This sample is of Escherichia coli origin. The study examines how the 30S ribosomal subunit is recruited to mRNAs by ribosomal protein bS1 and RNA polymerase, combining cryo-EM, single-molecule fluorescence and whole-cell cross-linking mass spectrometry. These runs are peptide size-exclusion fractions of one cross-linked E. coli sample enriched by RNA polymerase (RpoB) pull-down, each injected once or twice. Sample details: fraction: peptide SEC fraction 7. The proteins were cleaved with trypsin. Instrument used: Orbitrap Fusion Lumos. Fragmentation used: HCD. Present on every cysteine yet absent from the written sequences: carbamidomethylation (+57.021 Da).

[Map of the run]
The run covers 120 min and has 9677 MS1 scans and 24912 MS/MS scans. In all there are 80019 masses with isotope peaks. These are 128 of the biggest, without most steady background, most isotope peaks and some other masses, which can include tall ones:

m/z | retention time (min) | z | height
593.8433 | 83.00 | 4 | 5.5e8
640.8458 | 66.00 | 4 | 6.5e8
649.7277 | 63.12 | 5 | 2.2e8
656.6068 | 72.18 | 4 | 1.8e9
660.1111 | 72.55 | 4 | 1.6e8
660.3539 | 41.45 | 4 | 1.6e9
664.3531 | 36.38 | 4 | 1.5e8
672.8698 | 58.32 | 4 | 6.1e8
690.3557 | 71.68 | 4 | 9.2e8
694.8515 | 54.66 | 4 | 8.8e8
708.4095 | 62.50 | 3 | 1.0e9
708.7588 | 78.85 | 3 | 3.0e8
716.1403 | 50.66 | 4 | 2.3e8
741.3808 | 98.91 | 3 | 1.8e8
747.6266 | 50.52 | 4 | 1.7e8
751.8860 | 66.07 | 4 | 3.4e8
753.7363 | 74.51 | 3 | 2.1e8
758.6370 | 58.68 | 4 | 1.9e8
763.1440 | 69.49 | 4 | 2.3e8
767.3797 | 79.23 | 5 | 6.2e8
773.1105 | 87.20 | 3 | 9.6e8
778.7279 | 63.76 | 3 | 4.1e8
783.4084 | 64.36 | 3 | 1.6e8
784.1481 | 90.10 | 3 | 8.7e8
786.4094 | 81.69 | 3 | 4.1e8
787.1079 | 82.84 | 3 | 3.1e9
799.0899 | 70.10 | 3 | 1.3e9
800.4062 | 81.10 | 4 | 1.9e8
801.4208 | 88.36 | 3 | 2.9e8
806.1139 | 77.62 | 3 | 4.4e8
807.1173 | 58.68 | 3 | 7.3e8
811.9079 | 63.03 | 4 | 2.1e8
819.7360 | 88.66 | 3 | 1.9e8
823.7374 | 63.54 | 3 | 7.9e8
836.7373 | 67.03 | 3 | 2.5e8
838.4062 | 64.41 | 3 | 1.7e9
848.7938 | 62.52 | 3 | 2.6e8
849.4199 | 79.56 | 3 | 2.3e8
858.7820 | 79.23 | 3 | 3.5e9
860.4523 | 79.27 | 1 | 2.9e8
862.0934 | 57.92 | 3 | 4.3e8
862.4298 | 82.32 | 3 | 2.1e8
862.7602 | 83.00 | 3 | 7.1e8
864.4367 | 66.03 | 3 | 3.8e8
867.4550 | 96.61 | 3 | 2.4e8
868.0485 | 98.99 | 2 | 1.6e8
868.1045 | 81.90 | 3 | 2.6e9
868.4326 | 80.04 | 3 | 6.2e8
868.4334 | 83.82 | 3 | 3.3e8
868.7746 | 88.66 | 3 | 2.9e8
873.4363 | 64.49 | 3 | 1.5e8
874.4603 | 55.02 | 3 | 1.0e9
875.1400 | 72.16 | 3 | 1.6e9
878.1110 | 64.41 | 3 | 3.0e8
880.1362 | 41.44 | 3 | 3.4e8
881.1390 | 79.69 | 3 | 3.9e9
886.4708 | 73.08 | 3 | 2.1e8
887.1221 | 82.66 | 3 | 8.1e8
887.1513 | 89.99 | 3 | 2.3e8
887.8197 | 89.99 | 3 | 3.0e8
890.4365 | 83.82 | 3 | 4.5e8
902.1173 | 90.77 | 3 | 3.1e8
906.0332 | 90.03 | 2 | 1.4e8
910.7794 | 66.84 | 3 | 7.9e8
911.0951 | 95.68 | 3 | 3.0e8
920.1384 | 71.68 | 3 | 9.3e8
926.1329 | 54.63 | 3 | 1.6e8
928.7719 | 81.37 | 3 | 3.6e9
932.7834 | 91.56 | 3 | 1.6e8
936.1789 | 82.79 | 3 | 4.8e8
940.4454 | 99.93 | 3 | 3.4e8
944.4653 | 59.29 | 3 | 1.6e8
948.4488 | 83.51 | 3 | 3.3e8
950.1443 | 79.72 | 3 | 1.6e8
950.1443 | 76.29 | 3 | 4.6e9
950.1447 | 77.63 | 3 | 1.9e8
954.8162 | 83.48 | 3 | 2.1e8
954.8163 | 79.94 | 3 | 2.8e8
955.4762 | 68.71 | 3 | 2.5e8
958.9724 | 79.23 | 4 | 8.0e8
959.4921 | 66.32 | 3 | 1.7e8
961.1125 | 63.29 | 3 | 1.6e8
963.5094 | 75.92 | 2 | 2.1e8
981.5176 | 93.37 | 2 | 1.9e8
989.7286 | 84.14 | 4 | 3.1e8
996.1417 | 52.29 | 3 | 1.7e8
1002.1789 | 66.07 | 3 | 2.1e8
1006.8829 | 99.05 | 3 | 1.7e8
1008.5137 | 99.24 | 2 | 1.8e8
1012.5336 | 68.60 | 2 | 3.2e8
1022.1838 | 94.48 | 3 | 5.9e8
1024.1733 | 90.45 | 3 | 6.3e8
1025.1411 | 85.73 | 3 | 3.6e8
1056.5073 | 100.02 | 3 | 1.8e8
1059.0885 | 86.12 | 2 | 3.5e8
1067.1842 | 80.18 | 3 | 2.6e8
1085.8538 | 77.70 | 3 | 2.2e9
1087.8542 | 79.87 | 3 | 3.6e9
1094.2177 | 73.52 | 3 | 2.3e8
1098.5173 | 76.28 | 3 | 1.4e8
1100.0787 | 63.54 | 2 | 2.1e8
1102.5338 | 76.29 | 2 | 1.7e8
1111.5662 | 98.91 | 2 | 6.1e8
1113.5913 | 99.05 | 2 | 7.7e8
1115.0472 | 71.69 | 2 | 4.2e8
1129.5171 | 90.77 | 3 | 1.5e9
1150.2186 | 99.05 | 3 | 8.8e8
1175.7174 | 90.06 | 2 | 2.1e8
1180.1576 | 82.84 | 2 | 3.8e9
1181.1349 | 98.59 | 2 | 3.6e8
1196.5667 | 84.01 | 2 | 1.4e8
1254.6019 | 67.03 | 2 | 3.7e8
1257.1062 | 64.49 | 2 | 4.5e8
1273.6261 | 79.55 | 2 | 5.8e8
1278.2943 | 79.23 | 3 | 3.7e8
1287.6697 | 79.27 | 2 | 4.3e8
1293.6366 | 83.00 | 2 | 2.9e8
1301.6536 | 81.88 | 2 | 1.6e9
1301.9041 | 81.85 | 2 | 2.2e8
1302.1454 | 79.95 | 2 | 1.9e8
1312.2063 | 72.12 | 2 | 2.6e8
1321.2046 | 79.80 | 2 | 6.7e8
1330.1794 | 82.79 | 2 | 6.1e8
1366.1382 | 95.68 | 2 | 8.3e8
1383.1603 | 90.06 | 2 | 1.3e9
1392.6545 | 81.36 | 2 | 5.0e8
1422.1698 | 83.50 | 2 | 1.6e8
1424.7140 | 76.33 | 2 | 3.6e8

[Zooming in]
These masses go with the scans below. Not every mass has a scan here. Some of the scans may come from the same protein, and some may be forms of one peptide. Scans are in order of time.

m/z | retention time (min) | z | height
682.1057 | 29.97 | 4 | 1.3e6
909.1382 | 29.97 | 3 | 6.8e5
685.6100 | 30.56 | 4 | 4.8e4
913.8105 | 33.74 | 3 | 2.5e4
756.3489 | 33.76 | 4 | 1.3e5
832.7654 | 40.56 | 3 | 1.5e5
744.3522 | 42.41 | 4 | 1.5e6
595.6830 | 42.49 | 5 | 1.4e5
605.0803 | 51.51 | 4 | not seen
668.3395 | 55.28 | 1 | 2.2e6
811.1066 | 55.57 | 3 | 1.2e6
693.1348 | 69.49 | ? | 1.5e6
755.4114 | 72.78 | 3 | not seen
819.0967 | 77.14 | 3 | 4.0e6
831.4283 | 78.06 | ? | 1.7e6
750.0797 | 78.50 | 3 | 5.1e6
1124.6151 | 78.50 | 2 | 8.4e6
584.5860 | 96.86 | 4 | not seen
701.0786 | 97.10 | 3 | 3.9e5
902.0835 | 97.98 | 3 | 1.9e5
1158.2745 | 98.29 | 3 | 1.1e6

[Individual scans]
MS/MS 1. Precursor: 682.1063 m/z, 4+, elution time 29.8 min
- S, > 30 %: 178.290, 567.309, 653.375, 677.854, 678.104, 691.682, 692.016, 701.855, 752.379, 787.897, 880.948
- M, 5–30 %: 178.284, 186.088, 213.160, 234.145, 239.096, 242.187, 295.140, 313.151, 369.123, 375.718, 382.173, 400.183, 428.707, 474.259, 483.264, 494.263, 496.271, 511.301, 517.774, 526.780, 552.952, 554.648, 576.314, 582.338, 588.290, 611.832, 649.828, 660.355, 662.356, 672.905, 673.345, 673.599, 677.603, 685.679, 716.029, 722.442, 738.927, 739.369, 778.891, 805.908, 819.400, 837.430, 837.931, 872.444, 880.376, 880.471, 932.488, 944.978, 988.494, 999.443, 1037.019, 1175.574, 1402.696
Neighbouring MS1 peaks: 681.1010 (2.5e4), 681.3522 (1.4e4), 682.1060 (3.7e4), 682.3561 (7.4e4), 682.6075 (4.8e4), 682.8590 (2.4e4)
Proposed peptide: SRAPVAAPSQSVATGAVNEIHTSPYSK (99%)
From: Sulfite reductase [NADPH] flavoprotein alpha-component (cysJ, P38038)
Peak labels: {"y_2": 234.15, "internal PSQ-H2O": 295.14, "internal PSQ": 313.15, "b_8(2+)": 375.72, "internal PSQS": 400.18, "b_10-H2O(2+)": 474.26, "b_10(2+)": 483.26, "y_4": 494.26, "b_5": 511.30, "b_11-H2O(2+)": 517.77, "b_11(2+)": 526.78, "b_12-H2O(2+)": 567.31, "b_12(2+)": 576.31, "b_6": 582.34, "y_10(2+)": 588.29, "b_13(2+)": 611.83, "b_7": 653.38, "b_14(2+)": 662.36, "y_12(2+)": 673.35, "p-H2O(4+)": 677.60, "p-NH3(4+)": 677.85, "p-NH3(4+) 13C": 678.10, "y_20(3+)": 691.68, "y_20(3+) 13C": 692.02, "y_13(2+)": 701.86, "y_14(2+)": 752.38, "y_15-H2O(2+)": 778.89, "y_15(2+)": 787.90, "y_7": 819.40, "y_16(2+)": 837.43, "y_16(2+) 13C": 837.93, "y_17(2+)": 880.95, "y_8": 932.49, "y_18(2+)": 944.98, "y_19(2+)": 988.49, "y_20(2+)": 1037.02, "y_10": 1175.57, "y_13": 1402.70}

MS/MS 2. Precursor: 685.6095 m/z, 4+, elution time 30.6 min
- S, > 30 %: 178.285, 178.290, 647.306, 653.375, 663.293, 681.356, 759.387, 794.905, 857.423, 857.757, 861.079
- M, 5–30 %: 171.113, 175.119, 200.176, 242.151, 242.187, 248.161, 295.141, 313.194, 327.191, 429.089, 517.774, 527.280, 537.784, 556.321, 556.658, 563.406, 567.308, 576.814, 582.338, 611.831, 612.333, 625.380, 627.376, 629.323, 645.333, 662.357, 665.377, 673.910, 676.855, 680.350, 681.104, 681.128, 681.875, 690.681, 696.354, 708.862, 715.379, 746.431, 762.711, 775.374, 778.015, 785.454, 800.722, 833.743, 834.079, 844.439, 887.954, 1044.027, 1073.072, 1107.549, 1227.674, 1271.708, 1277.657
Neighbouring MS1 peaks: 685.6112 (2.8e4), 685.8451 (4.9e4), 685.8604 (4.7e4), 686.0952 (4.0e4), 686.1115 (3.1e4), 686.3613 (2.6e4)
Proposed peptide: unidentified

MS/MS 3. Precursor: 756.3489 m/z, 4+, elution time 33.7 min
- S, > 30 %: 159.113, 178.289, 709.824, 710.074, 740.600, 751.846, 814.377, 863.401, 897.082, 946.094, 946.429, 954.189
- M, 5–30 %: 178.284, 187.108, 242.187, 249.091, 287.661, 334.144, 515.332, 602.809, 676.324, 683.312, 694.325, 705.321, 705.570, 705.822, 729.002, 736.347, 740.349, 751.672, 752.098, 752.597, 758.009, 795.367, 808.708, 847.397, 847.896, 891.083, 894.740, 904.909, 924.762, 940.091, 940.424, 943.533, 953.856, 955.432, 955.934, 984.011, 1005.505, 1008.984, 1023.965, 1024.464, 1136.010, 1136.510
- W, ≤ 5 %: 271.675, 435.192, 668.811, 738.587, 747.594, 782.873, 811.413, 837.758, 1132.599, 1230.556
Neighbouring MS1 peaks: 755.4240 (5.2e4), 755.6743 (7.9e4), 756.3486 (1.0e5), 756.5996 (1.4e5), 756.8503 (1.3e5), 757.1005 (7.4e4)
Proposed peptide: SVM[+15.9949]TFGISHHTDETGSDAW[+31.9898]REDGLVAR (80%)
From: Delta-aminolevulinic acid dehydratase (hemB, P0ACB2), if the peptide is right
Peak labels: {"a_2": 159.11, "b_2": 187.11, "internal M[+15.9949]T": 249.09, "b_3": 334.14, "b_4": 435.19, "y_5": 515.33, "y_10(2+)": 602.81, "y_25(4+)": 709.82, "y_25(4+) 13C": 710.07, "p-CH4SO(4+)": 740.35, "p-CH4SO(4+) 13C": 740.60, "p-H2O(4+)": 751.85, "p-NH3(4+)": 752.10, "y_14(2+)": 782.87, "y_21(3+)": 795.37, "y_22(3+)": 814.38, "y_15(2+)": 847.40, "y_15(2+) 13C": 847.90, "y_23(3+)": 863.40, "y_24(3+)": 897.08, "y_16(2+)": 904.91, "y_25(3+)": 946.09, "y_17-H2O(2+)": 946.43, "y_17(2+)": 955.43, "y_18(2+)": 1023.97, "y_18(2+) 13C": 1024.46, "y_20(2+)": 1136.01, "y_20(2+) 13C": 1136.51}

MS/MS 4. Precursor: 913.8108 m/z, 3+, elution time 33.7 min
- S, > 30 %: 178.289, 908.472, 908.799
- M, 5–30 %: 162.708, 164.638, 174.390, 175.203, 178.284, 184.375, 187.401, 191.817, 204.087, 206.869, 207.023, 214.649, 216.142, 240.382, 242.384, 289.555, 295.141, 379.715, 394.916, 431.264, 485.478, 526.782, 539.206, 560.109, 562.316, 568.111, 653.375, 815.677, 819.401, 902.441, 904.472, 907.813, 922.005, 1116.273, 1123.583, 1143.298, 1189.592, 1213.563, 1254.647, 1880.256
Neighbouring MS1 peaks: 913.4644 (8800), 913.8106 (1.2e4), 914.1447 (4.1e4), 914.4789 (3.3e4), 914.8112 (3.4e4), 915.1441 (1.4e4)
Proposed peptide: SRAPVAAPSQSVATGAVNE[+14.0157]IHTSPYSK (40%)
From: Sulfite reductase [NADPH] flavoprotein alpha-component (cysJ, P38038), if the peptide is right
Peak labels: {"b_11(2+)": 526.78, "b_7": 653.38, "y_7": 819.40, "b_19(2+)": 904.47, "p-H2O(3+)": 907.81, "b_23(2+)": 1123.58, "y_10": 1189.59}

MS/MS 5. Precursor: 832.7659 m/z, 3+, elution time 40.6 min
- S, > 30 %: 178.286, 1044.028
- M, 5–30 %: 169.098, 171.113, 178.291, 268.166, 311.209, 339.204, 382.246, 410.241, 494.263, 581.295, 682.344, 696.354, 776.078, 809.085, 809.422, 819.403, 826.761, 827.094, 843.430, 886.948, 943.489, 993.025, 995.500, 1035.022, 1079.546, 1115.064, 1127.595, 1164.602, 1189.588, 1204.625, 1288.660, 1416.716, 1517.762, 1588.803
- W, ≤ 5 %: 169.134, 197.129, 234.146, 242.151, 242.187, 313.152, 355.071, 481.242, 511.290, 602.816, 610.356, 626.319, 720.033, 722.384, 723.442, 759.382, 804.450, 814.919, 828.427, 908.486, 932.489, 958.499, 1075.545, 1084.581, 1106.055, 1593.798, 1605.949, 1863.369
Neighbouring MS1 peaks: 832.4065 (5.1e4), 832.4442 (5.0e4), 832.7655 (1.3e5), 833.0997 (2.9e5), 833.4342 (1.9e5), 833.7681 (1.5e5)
Relative to scan 1, the neutral mass is about 229.12 Da lighter. Recurring here: that scan's y_2, y_4, y_7 and y_8.
Proposed peptide: APVAAPSQSVATGAVNE[+14.0157]IHTSPYSK (90%)
From: Sulfite reductase [NADPH] flavoprotein alpha-component (cysJ, P38038)
Peak labels: {"b_2": 169.10, "internal PV-CO": 169.13, "internal VA": 171.11, "internal PV": 197.13, "y_2": 234.15, "internal VAA": 242.15, "b_3": 268.17, "a_4": 311.21, "internal PSQ": 313.15, "b_4": 339.20, "a_5": 382.25, "b_5": 410.24, "y_4": 494.26, "y_5": 581.30, "y_6": 682.34, "b_8": 722.38, "y_14(2+)": 759.38, "y_24(3+)": 809.09, "b_9": 809.42, "y_7": 819.40, "p-H2O(3+)": 826.76, "p-NH3(3+)": 827.09, "b_10": 908.49, "y_8": 932.49, "b_20(2+)": 958.50, "y_19(2+)": 995.50, "y_20-H2O(2+)": 1035.02, "y_20(2+)": 1044.03, "y_9": 1075.55, "y_21(2+)": 1079.55, "y_22-H2O(2+)": 1106.06, "y_22(2+)": 1115.06, "y_23(2+)": 1164.60, "y_10": 1189.59, "y_11": 1288.66, "y_13": 1416.72, "y_14": 1517.76, "y_15": 1588.80}

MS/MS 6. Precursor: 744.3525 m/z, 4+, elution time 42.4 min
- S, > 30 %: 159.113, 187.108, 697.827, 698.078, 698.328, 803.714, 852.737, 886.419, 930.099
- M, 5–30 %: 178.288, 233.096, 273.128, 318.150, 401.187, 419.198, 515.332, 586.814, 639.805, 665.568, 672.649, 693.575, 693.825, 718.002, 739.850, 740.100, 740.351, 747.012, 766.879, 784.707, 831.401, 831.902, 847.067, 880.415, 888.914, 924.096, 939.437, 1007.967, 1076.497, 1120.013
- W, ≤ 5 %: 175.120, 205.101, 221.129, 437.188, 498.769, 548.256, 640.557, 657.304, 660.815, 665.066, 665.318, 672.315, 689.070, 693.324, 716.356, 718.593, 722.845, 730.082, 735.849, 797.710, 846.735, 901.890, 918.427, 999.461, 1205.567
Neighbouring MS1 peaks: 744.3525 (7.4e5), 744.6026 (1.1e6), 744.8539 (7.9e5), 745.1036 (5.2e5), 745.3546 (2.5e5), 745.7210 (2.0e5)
Proposed peptide: SVMTFGISHHTDETGSDAWREDGLVAR (99%)
From: Delta-aminolevulinic acid dehydratase (hemB, P0ACB2)
Peak labels: {"a_2": 159.11, "y_1": 175.12, "b_2": 187.11, "internal MT-CO": 205.10, "internal MT": 233.10, "b_3": 318.15, "b_4-H2O": 401.19, "b_4": 419.20, "internal MTFG": 437.19, "y_5": 515.33, "b_5-H2O": 548.26, "y_10(2+)": 586.81, "b_12(2+)": 657.30, "y_24(4+)": 665.07, "y_24(4+) 13C": 665.32, "y_24(4+) 13C2": 665.57, "y_18(3+)": 672.32, "y_18(3+) 13C": 672.65, "y_25(4+)": 697.83, "y_25(4+) 13C": 698.08, "y_25(4+) 13C2": 698.33, "y_13(2+)": 716.36, "y_19(3+)": 718.00, "p-H2O(4+)": 739.85, "p-NH3(4+)": 740.10, "p-NH3(4+) 13C": 740.35, "y_20(3+)": 747.01, "y_14(2+)": 766.88, "y_21(3+)": 784.71, "y_22(3+)": 803.71, "y_15(2+)": 831.40, "y_15(2+) 13C": 831.90, "y_23(3+)": 852.74, "y_24(3+)": 886.42, "y_16(2+)": 888.91, "b_17(2+)": 901.89, "y_25(3+)": 930.10, "y_17(2+)": 939.44, "y_18-NH3(2+)": 999.46, "y_18(2+)": 1007.97, "y_19(2+)": 1076.50, "y_20(2+)": 1120.01}

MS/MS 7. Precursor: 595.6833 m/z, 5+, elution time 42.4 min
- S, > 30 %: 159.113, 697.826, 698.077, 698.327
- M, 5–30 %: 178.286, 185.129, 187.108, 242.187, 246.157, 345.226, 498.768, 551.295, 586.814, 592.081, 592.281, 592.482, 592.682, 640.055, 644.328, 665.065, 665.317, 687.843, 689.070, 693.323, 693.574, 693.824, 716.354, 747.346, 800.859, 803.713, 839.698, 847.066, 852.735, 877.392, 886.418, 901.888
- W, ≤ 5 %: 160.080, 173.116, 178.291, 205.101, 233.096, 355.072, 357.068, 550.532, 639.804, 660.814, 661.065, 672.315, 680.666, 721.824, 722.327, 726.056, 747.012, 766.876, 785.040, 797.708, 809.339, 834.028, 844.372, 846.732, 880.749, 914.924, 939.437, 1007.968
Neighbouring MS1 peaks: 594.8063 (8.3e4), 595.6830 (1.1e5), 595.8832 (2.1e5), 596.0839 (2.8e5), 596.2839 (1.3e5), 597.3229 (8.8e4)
The same neutral mass as scan 6, in a different charge state and at about the same time. The peaks in common include scan 6's y_14(2+), y_17(2+), y_18(2+), y_18(3+), y_20(3+), y_22(3+), y_23(3+) and y_24(3+).
Proposed peptide: SVMTFGISHHTDETGSDAWREDGLVAR (99%)
From: Delta-aminolevulinic acid dehydratase (hemB, P0ACB2)
Peak labels: {"a_2": 159.11, "y_3(2+)": 173.12, "b_2": 187.11, "internal MT-CO": 205.10, "internal MT": 233.10, "y_2": 246.16, "y_3": 345.23, "y_9(2+)": 551.30, "y_10(2+)": 586.81, "p-H2O(5+)": 592.08, "p-NH3(5+)": 592.28, "p-NH3(5+) 13C": 592.48, "p-NH3(5+) 13C2": 592.68, "y_11(2+)": 644.33, "y_18(3+)": 672.32, "y_12(2+)": 687.84, "y_13(2+)": 716.35, "b_13(2+)": 721.82, "b_13(2+) 13C": 722.33, "y_20(3+)": 747.01, "y_20(3+) 13C": 747.35, "y_14(2+)": 766.88, "b_15(2+)": 800.86, "y_22(3+)": 803.71, "b_23(3+)": 839.70, "b_16(2+)": 844.37, "y_23(3+)": 852.74, "b_24(3+)": 877.39, "y_24(3+)": 886.42, "b_17(2+)": 901.89, "y_17(2+)": 939.44, "y_18(2+)": 1007.97}

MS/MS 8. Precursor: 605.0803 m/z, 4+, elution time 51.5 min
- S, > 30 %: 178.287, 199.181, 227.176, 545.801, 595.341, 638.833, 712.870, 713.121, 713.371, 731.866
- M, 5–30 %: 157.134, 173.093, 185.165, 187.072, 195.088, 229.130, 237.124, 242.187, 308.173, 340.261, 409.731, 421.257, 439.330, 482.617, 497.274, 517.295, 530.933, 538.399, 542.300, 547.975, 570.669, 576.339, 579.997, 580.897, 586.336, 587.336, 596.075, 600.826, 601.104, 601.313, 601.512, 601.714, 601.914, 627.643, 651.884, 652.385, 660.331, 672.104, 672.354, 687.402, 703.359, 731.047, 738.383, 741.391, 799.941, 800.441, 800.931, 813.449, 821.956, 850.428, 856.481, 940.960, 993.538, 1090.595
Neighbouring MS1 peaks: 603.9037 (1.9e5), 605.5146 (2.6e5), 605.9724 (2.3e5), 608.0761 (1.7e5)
Proposed peptide: LLIVVTSTQGEGEPPEEAVALHK (90%)
From: Sulfite reductase [NADPH] flavoprotein alpha-component (cysJ, P38038)
Peak labels: {"a_2": 199.18, "b_2": 227.18, "b_3": 340.26, "internal VALH": 421.26, "b_4": 439.33, "y_9(2+)": 497.27, "y_15(3+)": 530.93, "b_5": 538.40, "y_10(2+)": 545.80, "p-NH3(4+)": 600.83, "y_11-H2O(2+)": 601.31, "y_12(2+)": 638.83, "y_19(3+)": 660.33, "y_13(2+)": 703.36, "y_21(3+)": 731.05, "y_14(2+)": 731.87, "y_9": 993.54, "y_10": 1090.60}

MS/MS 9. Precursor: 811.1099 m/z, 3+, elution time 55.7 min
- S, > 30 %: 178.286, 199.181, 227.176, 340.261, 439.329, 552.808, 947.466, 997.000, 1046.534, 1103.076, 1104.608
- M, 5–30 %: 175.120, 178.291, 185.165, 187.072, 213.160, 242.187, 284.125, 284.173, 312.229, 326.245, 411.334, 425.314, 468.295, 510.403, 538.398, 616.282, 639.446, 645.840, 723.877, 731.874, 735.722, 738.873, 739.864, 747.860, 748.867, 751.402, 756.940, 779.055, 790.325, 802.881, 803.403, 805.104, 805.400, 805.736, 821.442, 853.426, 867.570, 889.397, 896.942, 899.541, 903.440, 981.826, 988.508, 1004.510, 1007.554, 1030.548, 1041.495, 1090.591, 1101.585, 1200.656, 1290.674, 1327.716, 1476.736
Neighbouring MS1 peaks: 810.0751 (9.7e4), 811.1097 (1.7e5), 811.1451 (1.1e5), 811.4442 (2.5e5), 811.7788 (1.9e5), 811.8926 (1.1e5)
Proposed peptide: LLIVVTSTQGEGEPPEE[+14.0157]AVALHK (45%) or LLIVVTSTQGEGEPPE[+14.0157]EAVALHK (40%)
The fragments leave the site open.
From: Sulfite reductase [NADPH] flavoprotein alpha-component (cysJ, P38038)
Peak labels, taking the likeliest candidate: {"internal IV-CO": 185.17, "internal GE": 187.07, "a_2": 199.18, "internal IV": 213.16, "b_2": 227.18, "internal GEP": 284.13, "y_2": 284.17, "internal IVV": 312.23, "internal LIV": 326.25, "b_3": 340.26, "a_4": 411.33, "internal LIVV": 425.31, "b_4": 439.33, "y_4": 468.30, "a_5": 510.40, "b_5": 538.40, "y_10(2+)": 552.81, "b_6": 639.45, "y_12(2+)": 645.84, "y_21(3+)": 735.72, "y_14(2+)": 738.87, "p-H2O(3+)": 805.10, "y_16(2+)": 853.43, "y_17(2+)": 896.94, "y_18(2+)": 947.47, "y_19(2+)": 997.00, "y_9": 1007.55, "y_20(2+)": 1046.53, "y_21(2+)": 1103.08, "y_10": 1104.61, "y_12": 1290.67, "b_13": 1327.72, "y_14": 1476.74}

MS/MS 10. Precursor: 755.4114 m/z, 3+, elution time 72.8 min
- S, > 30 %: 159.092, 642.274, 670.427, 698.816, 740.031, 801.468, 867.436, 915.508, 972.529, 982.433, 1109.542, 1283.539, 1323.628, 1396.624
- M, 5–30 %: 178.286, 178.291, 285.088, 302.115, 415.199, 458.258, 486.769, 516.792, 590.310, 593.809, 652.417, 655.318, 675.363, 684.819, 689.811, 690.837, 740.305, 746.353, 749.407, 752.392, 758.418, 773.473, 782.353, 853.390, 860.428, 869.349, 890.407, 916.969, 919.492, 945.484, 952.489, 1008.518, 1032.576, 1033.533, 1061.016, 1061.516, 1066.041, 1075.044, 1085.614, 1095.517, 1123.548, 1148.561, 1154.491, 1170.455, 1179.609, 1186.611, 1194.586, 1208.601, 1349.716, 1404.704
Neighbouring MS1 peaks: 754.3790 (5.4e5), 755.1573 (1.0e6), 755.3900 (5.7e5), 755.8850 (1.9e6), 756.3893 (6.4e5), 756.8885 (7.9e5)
Proposed peptide: LPANPETPVIM[+15.9949]IGPGTGIAPFR (60%)
From: Sulfite reductase [NADPH] flavoprotein alpha-component (cysJ, P38038), if the peptide is right
Peak labels: {"y_9(2+)": 458.26, "y_10(2+)": 486.77, "p-H2O(3+)": 749.41, "y_9": 915.51, "b_9": 919.49, "y_10": 972.53, "b_10": 1032.58, "y_11": 1085.61, "b_11": 1179.61, "b_13": 1349.72}

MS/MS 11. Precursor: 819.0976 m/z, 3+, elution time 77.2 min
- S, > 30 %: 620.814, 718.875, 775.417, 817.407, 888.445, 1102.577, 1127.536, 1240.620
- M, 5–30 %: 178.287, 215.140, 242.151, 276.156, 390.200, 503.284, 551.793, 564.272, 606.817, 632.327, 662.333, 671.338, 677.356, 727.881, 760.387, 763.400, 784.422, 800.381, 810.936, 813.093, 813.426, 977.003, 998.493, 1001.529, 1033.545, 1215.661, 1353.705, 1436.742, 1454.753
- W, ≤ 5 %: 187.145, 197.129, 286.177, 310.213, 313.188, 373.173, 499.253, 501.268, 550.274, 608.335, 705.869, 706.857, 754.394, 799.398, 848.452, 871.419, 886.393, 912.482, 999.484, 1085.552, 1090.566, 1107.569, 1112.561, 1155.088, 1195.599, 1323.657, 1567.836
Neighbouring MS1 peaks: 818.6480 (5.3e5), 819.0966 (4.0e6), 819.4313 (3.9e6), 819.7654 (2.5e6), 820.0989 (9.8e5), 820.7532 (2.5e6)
Proposed peptide: LQAGERDLDEIITIAGQELNEK (99%)
From: Pantothenate synthetase (panC, P31663)
Peak labels: {"internal IT-CO": 187.15, "internal IT-H2O": 197.13, "internal IT": 215.14, "b_2": 242.15, "y_2": 276.16, "internal TIA": 286.18, "b_3": 313.19, "y_3-NH3": 373.17, "y_3": 390.20, "b_5": 499.25, "y_9(2+)": 501.27, "y_4": 503.28, "y_10(2+)": 551.79, "b_10(2+)": 564.27, "y_11(2+)": 608.34, "b_11(2+)": 620.81, "y_5": 632.33, "b_12(2+)": 677.36, "b_13-H2O(2+)": 718.88, "b_13(2+)": 727.88, "y_6": 760.39, "b_14-H2O(2+)": 775.42, "b_14(2+)": 784.42, "y_7-H2O": 799.40, "y_7-NH3": 800.38, "b_15-H2O(2+)": 810.94, "p-H2O(3+)": 813.09, "p-NH3(3+)": 813.43, "y_7": 817.41, "b_16(2+)": 848.45, "y_8-NH3": 871.42, "y_8": 888.45, "b_17(2+)": 912.48, "b_18(2+)": 977.00, "b_9": 998.49, "y_9": 1001.53, "b_19(2+)": 1033.55, "y_10-NH3": 1085.55, "b_20(2+)": 1090.57, "y_10": 1102.58, "y_20(2+)": 1107.57, "b_10": 1127.54, "b_21(2+)": 1155.09, "y_11": 1215.66, "b_11": 1240.62, "b_12": 1353.71, "b_13-H2O": 1436.74, "b_13": 1454.75, "b_14": 1567.84}

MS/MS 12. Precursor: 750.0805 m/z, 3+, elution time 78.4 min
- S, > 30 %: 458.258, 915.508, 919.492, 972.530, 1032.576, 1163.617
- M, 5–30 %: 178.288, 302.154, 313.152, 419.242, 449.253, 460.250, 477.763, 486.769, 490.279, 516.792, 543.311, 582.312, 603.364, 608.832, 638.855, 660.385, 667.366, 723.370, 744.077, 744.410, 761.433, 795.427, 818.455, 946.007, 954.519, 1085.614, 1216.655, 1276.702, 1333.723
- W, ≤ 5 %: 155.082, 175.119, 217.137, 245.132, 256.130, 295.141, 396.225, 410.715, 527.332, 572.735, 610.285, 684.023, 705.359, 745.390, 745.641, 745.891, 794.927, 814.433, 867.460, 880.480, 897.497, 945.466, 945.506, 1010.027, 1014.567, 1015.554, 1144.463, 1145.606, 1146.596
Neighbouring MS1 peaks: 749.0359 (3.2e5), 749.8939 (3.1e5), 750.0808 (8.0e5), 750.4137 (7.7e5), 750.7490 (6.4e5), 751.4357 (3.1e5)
Proposed peptide: LPANPETPVIMIGPGTGIAPFR (95%)
From: Sulfite reductase [NADPH] flavoprotein alpha-component (cysJ, P38038)
Peak labels: {"internal GP": 155.08, "y_1": 175.12, "internal IM-CO": 217.14, "internal IM": 245.13, "internal PGT": 256.13, "internal MIG": 302.15, "internal GPGT": 313.15, "b_4": 396.23, "y_3": 419.24, "y_9-H2O(2+)": 449.25, "y_9(2+)": 458.26, "y_10-H2O(2+)": 477.76, "y_10(2+)": 486.77, "y_4": 490.28, "y_11(2+)": 543.31, "y_5": 603.36, "y_12(2+)": 608.83, "internal PANPET": 610.29, "y_6": 660.39, "b_7-H2O": 705.36, "b_7": 723.37, "p-H2O(3+)": 744.08, "p-NH3(3+)": 744.41, "y_7": 761.43, "y_8": 818.46, "y_9-H2O": 897.50, "y_9": 915.51, "b_9": 919.49, "y_10-H2O": 954.52, "y_10": 972.53, "b_10-H2O": 1014.57, "b_10-NH3": 1015.55, "b_10": 1032.58, "y_11": 1085.61, "b_11-H2O": 1145.61, "b_11-NH3": 1146.60, "b_11": 1163.62, "y_12": 1216.66, "b_12": 1276.70, "b_13": 1333.72}

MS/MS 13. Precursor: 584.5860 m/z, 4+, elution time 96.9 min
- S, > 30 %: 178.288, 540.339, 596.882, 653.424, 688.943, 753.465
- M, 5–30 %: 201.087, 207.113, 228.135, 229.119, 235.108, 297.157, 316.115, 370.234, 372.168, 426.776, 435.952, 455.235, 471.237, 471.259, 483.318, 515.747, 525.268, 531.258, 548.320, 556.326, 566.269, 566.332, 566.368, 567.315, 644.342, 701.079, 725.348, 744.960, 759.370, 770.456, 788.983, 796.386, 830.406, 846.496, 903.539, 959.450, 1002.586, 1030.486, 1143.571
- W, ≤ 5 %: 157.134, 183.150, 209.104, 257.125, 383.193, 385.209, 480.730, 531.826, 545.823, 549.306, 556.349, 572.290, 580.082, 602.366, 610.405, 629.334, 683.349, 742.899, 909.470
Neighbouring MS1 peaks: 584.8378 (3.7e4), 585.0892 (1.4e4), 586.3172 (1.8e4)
Proposed peptide: FSPAQLDAEALINLLRPLTPR (99%)
From: Sulfite reductase [NADPH] flavoprotein alpha-component (cysJ, P38038)
Peak labels: {"internal AE": 201.09, "a_2": 207.11, "internal IN": 228.14, "internal LD": 229.12, "b_2": 235.11, "internal PAQ": 297.16, "internal DAE": 316.12, "y_6(2+)": 370.23, "internal AEAL": 385.21, "y_7(2+)": 426.78, "y_11(3+)": 435.95, "y_8(2+)": 483.32, "internal PAQLD": 525.27, "b_5": 531.26, "y_9-NH3(2+)": 531.83, "y_9(2+)": 540.34, "y_5-NH3": 566.33, "p-H2O(4+)": 580.08, "y_10(2+)": 596.88, "y_16(3+)": 602.37, "b_6": 644.34, "y_11(2+)": 653.42, "y_12(2+)": 688.94, "y_19(3+)": 701.08, "y_13(2+)": 753.47, "b_7": 759.37, "y_14(2+)": 788.98, "b_8": 830.41, "y_15(2+)": 846.50, "b_9": 959.45, "y_18(2+)": 1002.59, "b_10": 1030.49, "b_11": 1143.57}

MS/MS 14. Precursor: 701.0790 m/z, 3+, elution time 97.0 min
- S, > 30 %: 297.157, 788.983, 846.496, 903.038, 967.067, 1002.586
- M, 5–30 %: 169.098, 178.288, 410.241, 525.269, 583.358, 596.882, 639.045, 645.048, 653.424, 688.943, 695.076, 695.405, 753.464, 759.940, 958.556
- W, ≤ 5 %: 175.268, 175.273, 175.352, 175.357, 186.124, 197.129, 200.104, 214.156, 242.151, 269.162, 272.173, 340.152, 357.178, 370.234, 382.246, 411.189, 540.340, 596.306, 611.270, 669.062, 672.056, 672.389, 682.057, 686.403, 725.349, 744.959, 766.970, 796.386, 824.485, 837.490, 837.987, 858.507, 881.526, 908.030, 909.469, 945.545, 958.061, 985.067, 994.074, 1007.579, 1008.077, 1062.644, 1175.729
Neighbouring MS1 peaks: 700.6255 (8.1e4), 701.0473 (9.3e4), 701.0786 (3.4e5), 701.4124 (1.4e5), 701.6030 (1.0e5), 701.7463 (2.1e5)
Relative to scan 13, the neutral mass is about 234.10 Da lighter. Shared peaks include scan 13's y_9(2+), y_10(2+), y_11(2+), y_12(2+), y_13(2+), y_14(2+), y_15(2+) and y_18(2+). Shifted by that mass: scan 13's b_5 to 297.16 (b_3 here), b_6 to 410.24 (b_4 here), b_7 to 525.27 (b_5 here), b_8 to 596.31 (b_6 here), b_9 to 725.35 (b_7 here).
Proposed peptide: PAQLDAEALINLLRPLTPR (99%)
From: Sulfite reductase [NADPH] flavoprotein alpha-component (cysJ, P38038)
Peak labels: {"b_2": 169.10, "internal AQ": 200.10, "internal QL-CO": 214.16, "internal QL": 242.15, "a_3": 269.16, "y_2": 272.17, "b_3": 297.16, "internal QLD": 357.18, "y_6(2+)": 370.23, "a_4": 382.25, "b_4": 410.24, "b_5": 525.27, "y_9(2+)": 540.34, "y_5": 583.36, "b_6": 596.31, "y_10(2+)": 596.88, "y_17(3+)": 645.05, "y_11(2+)": 653.42, "y_12(2+)": 688.94, "p-H2O(3+)": 695.08, "p-NH3(3+)": 695.41, "b_7": 725.35, "y_13(2+)": 753.46, "b_14(2+)": 759.94, "y_14(2+)": 788.98, "b_8": 796.39, "y_15-H2O(2+)": 837.49, "y_15-NH3(2+)": 837.99, "y_15(2+)": 846.50, "y_16(2+)": 903.04, "b_9": 909.47, "y_17-H2O(2+)": 958.06, "y_17-NH3(2+)": 958.56, "y_17(2+)": 967.07, "y_18-NH3(2+)": 994.07, "y_18(2+)": 1002.59, "y_9-NH3": 1062.64, "y_10-NH3": 1175.73}

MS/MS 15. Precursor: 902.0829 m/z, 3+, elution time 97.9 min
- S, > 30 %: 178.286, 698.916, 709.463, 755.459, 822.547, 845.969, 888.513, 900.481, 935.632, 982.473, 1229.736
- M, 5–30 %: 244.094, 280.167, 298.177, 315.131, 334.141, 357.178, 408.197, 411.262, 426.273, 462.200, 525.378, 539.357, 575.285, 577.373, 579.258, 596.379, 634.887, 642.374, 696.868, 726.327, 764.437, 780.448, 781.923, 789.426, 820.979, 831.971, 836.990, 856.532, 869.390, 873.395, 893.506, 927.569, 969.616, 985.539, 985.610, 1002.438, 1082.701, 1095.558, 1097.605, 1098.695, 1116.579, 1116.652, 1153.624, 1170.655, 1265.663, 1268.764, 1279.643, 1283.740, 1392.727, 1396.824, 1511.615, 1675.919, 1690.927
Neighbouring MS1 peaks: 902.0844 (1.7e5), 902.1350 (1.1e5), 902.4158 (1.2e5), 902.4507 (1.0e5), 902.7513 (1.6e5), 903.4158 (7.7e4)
Proposed peptide: LENTAFAVFSLGDSSYEFFCQSGK (90%)
From: Sulfite reductase [NADPH] flavoprotein alpha-component (cysJ, P38038)
Peak labels: {"b_3": 357.18, "y_5": 579.26, "y_6": 726.33, "y_7": 873.40, "y_8": 1002.44, "y_13": 1511.62}

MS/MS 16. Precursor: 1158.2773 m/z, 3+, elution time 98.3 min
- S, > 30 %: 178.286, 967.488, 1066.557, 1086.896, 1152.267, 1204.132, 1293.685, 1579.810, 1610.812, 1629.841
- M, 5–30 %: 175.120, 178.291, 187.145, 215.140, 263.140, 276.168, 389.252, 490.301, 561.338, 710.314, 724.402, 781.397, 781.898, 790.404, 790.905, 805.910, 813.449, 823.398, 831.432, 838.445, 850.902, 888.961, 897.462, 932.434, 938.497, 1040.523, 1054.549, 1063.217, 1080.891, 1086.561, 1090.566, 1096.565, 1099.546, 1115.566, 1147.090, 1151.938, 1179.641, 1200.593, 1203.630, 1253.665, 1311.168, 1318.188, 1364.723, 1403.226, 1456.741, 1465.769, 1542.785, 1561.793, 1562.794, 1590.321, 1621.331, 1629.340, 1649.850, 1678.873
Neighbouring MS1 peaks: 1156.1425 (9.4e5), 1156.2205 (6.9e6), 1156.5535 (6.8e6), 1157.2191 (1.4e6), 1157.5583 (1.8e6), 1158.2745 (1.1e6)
Proposed peptide: TLPLNEALQWHFELTVNTANIVENYATLTR via the M+1 peak (90%) or TLPLNEALQWHFELTVN[+0.9840]TANIVENYATLTR (10%)
Either deamidation, or the instrument picked a heavier isotope.
From: Sulfite reductase [NADPH] flavoprotein alpha-component (cysJ, P38038)
Peak labels, taking the likeliest candidate: {"y_1": 175.12, "a_2": 187.15, "b_2": 215.14, "y_2": 276.17, "y_3": 389.25, "y_4": 490.30, "y_5": 561.34, "y_6": 724.40, "b_13-H2O(2+)": 781.40, "b_13-H2O(2+) 13C": 781.90, "b_13(2+)": 790.40, "b_13(2+) 13C": 790.91, "y_15-NH3(2+)": 831.43, "y_7": 838.45, "b_15-NH3(2+)": 888.96, "b_15(2+)": 897.46, "b_16-NH3(2+)": 938.50, "y_8": 967.49, "b_18(2+)": 1054.55, "y_9": 1066.56, "y_28(3+)": 1086.56, "y_28(3+) 13C": 1086.90, "b_20(2+)": 1147.09, "p-H2O(3+)": 1151.94, "p-NH3(3+)": 1152.27, "y_10": 1179.64, "b_21(2+)": 1203.63, "b_21(2+) 13C": 1204.13, "y_11": 1293.69, "y_12": 1364.72, "y_13": 1465.77, "b_13-H2O": 1561.79, "b_13-H2O 13C": 1562.79, "b_13": 1579.81, "b_28-NH3(2+)": 1590.32, "y_28(2+)": 1629.34, "y_28(2+) 13C": 1629.84, "y_15": 1678.87}

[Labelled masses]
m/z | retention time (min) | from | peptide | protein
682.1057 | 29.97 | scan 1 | SRAPVAAPSQSVATGAVNEIHTSPYSK | cysJ
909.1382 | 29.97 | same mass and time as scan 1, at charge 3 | SRAPVAAPSQSVATGAVNEIHTSPYSK | cysJ
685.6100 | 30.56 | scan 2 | unlabelled | -
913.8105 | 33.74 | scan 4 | SRAPVAAPSQSVATGAVNE[+14.0157]IHTSPYSK (only a guess) | cysJ, if the peptide is right
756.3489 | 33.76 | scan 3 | SVM[+15.9949]TFGISHHTDETGSDAW[+31.9898]REDGLVAR (uncertain) | hemB, if the peptide is right
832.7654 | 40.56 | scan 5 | APVAAPSQSVATGAVNE[+14.0157]IHTSPYSK | cysJ
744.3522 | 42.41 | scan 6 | SVMTFGISHHTDETGSDAWREDGLVAR | hemB
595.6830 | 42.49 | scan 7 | SVMTFGISHHTDETGSDAWREDGLVAR | hemB
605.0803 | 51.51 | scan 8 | LLIVVTSTQGEGEPPEEAVALHK | cysJ
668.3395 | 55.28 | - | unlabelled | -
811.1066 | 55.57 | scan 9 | LLIVVTSTQGEGEPPEE[+14.0157]AVALHK (site uncertain) | cysJ
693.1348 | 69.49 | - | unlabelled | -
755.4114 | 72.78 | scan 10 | LPANPETPVIM[+15.9949]IGPGTGIAPFR (uncertain) | cysJ, if the peptide is right
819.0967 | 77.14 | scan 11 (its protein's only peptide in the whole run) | LQAGERDLDEIITIAGQELNEK | panC (rests on one peptide)
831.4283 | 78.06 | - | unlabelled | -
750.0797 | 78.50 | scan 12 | LPANPETPVIMIGPGTGIAPFR | cysJ
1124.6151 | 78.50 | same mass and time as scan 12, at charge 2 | LPANPETPVIMIGPGTGIAPFR | cysJ
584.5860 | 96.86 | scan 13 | FSPAQLDAEALINLLRPLTPR | cysJ
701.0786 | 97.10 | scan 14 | PAQLDAEALINLLRPLTPR | cysJ
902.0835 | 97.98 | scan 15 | LENTAFAVFSLGDSSYEFFCQSGK | cysJ
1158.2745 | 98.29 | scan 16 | TLPLNEALQWHFELTVNTANIVENYATLTR via the M+1 peak | cysJ

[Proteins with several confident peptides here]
- Scans 1, 5, 8, 9, 12, 13, 14, 15 and 16: 8 peptides of Sulfite reductase [NADPH] flavoprotein alpha-component (cysJ, P38038). These scans cover residues 111-133, 143-166, 207-233, 308-337, 366-386 and 447-468 of its 599 residues. Scans 4 and 10 may belong here too.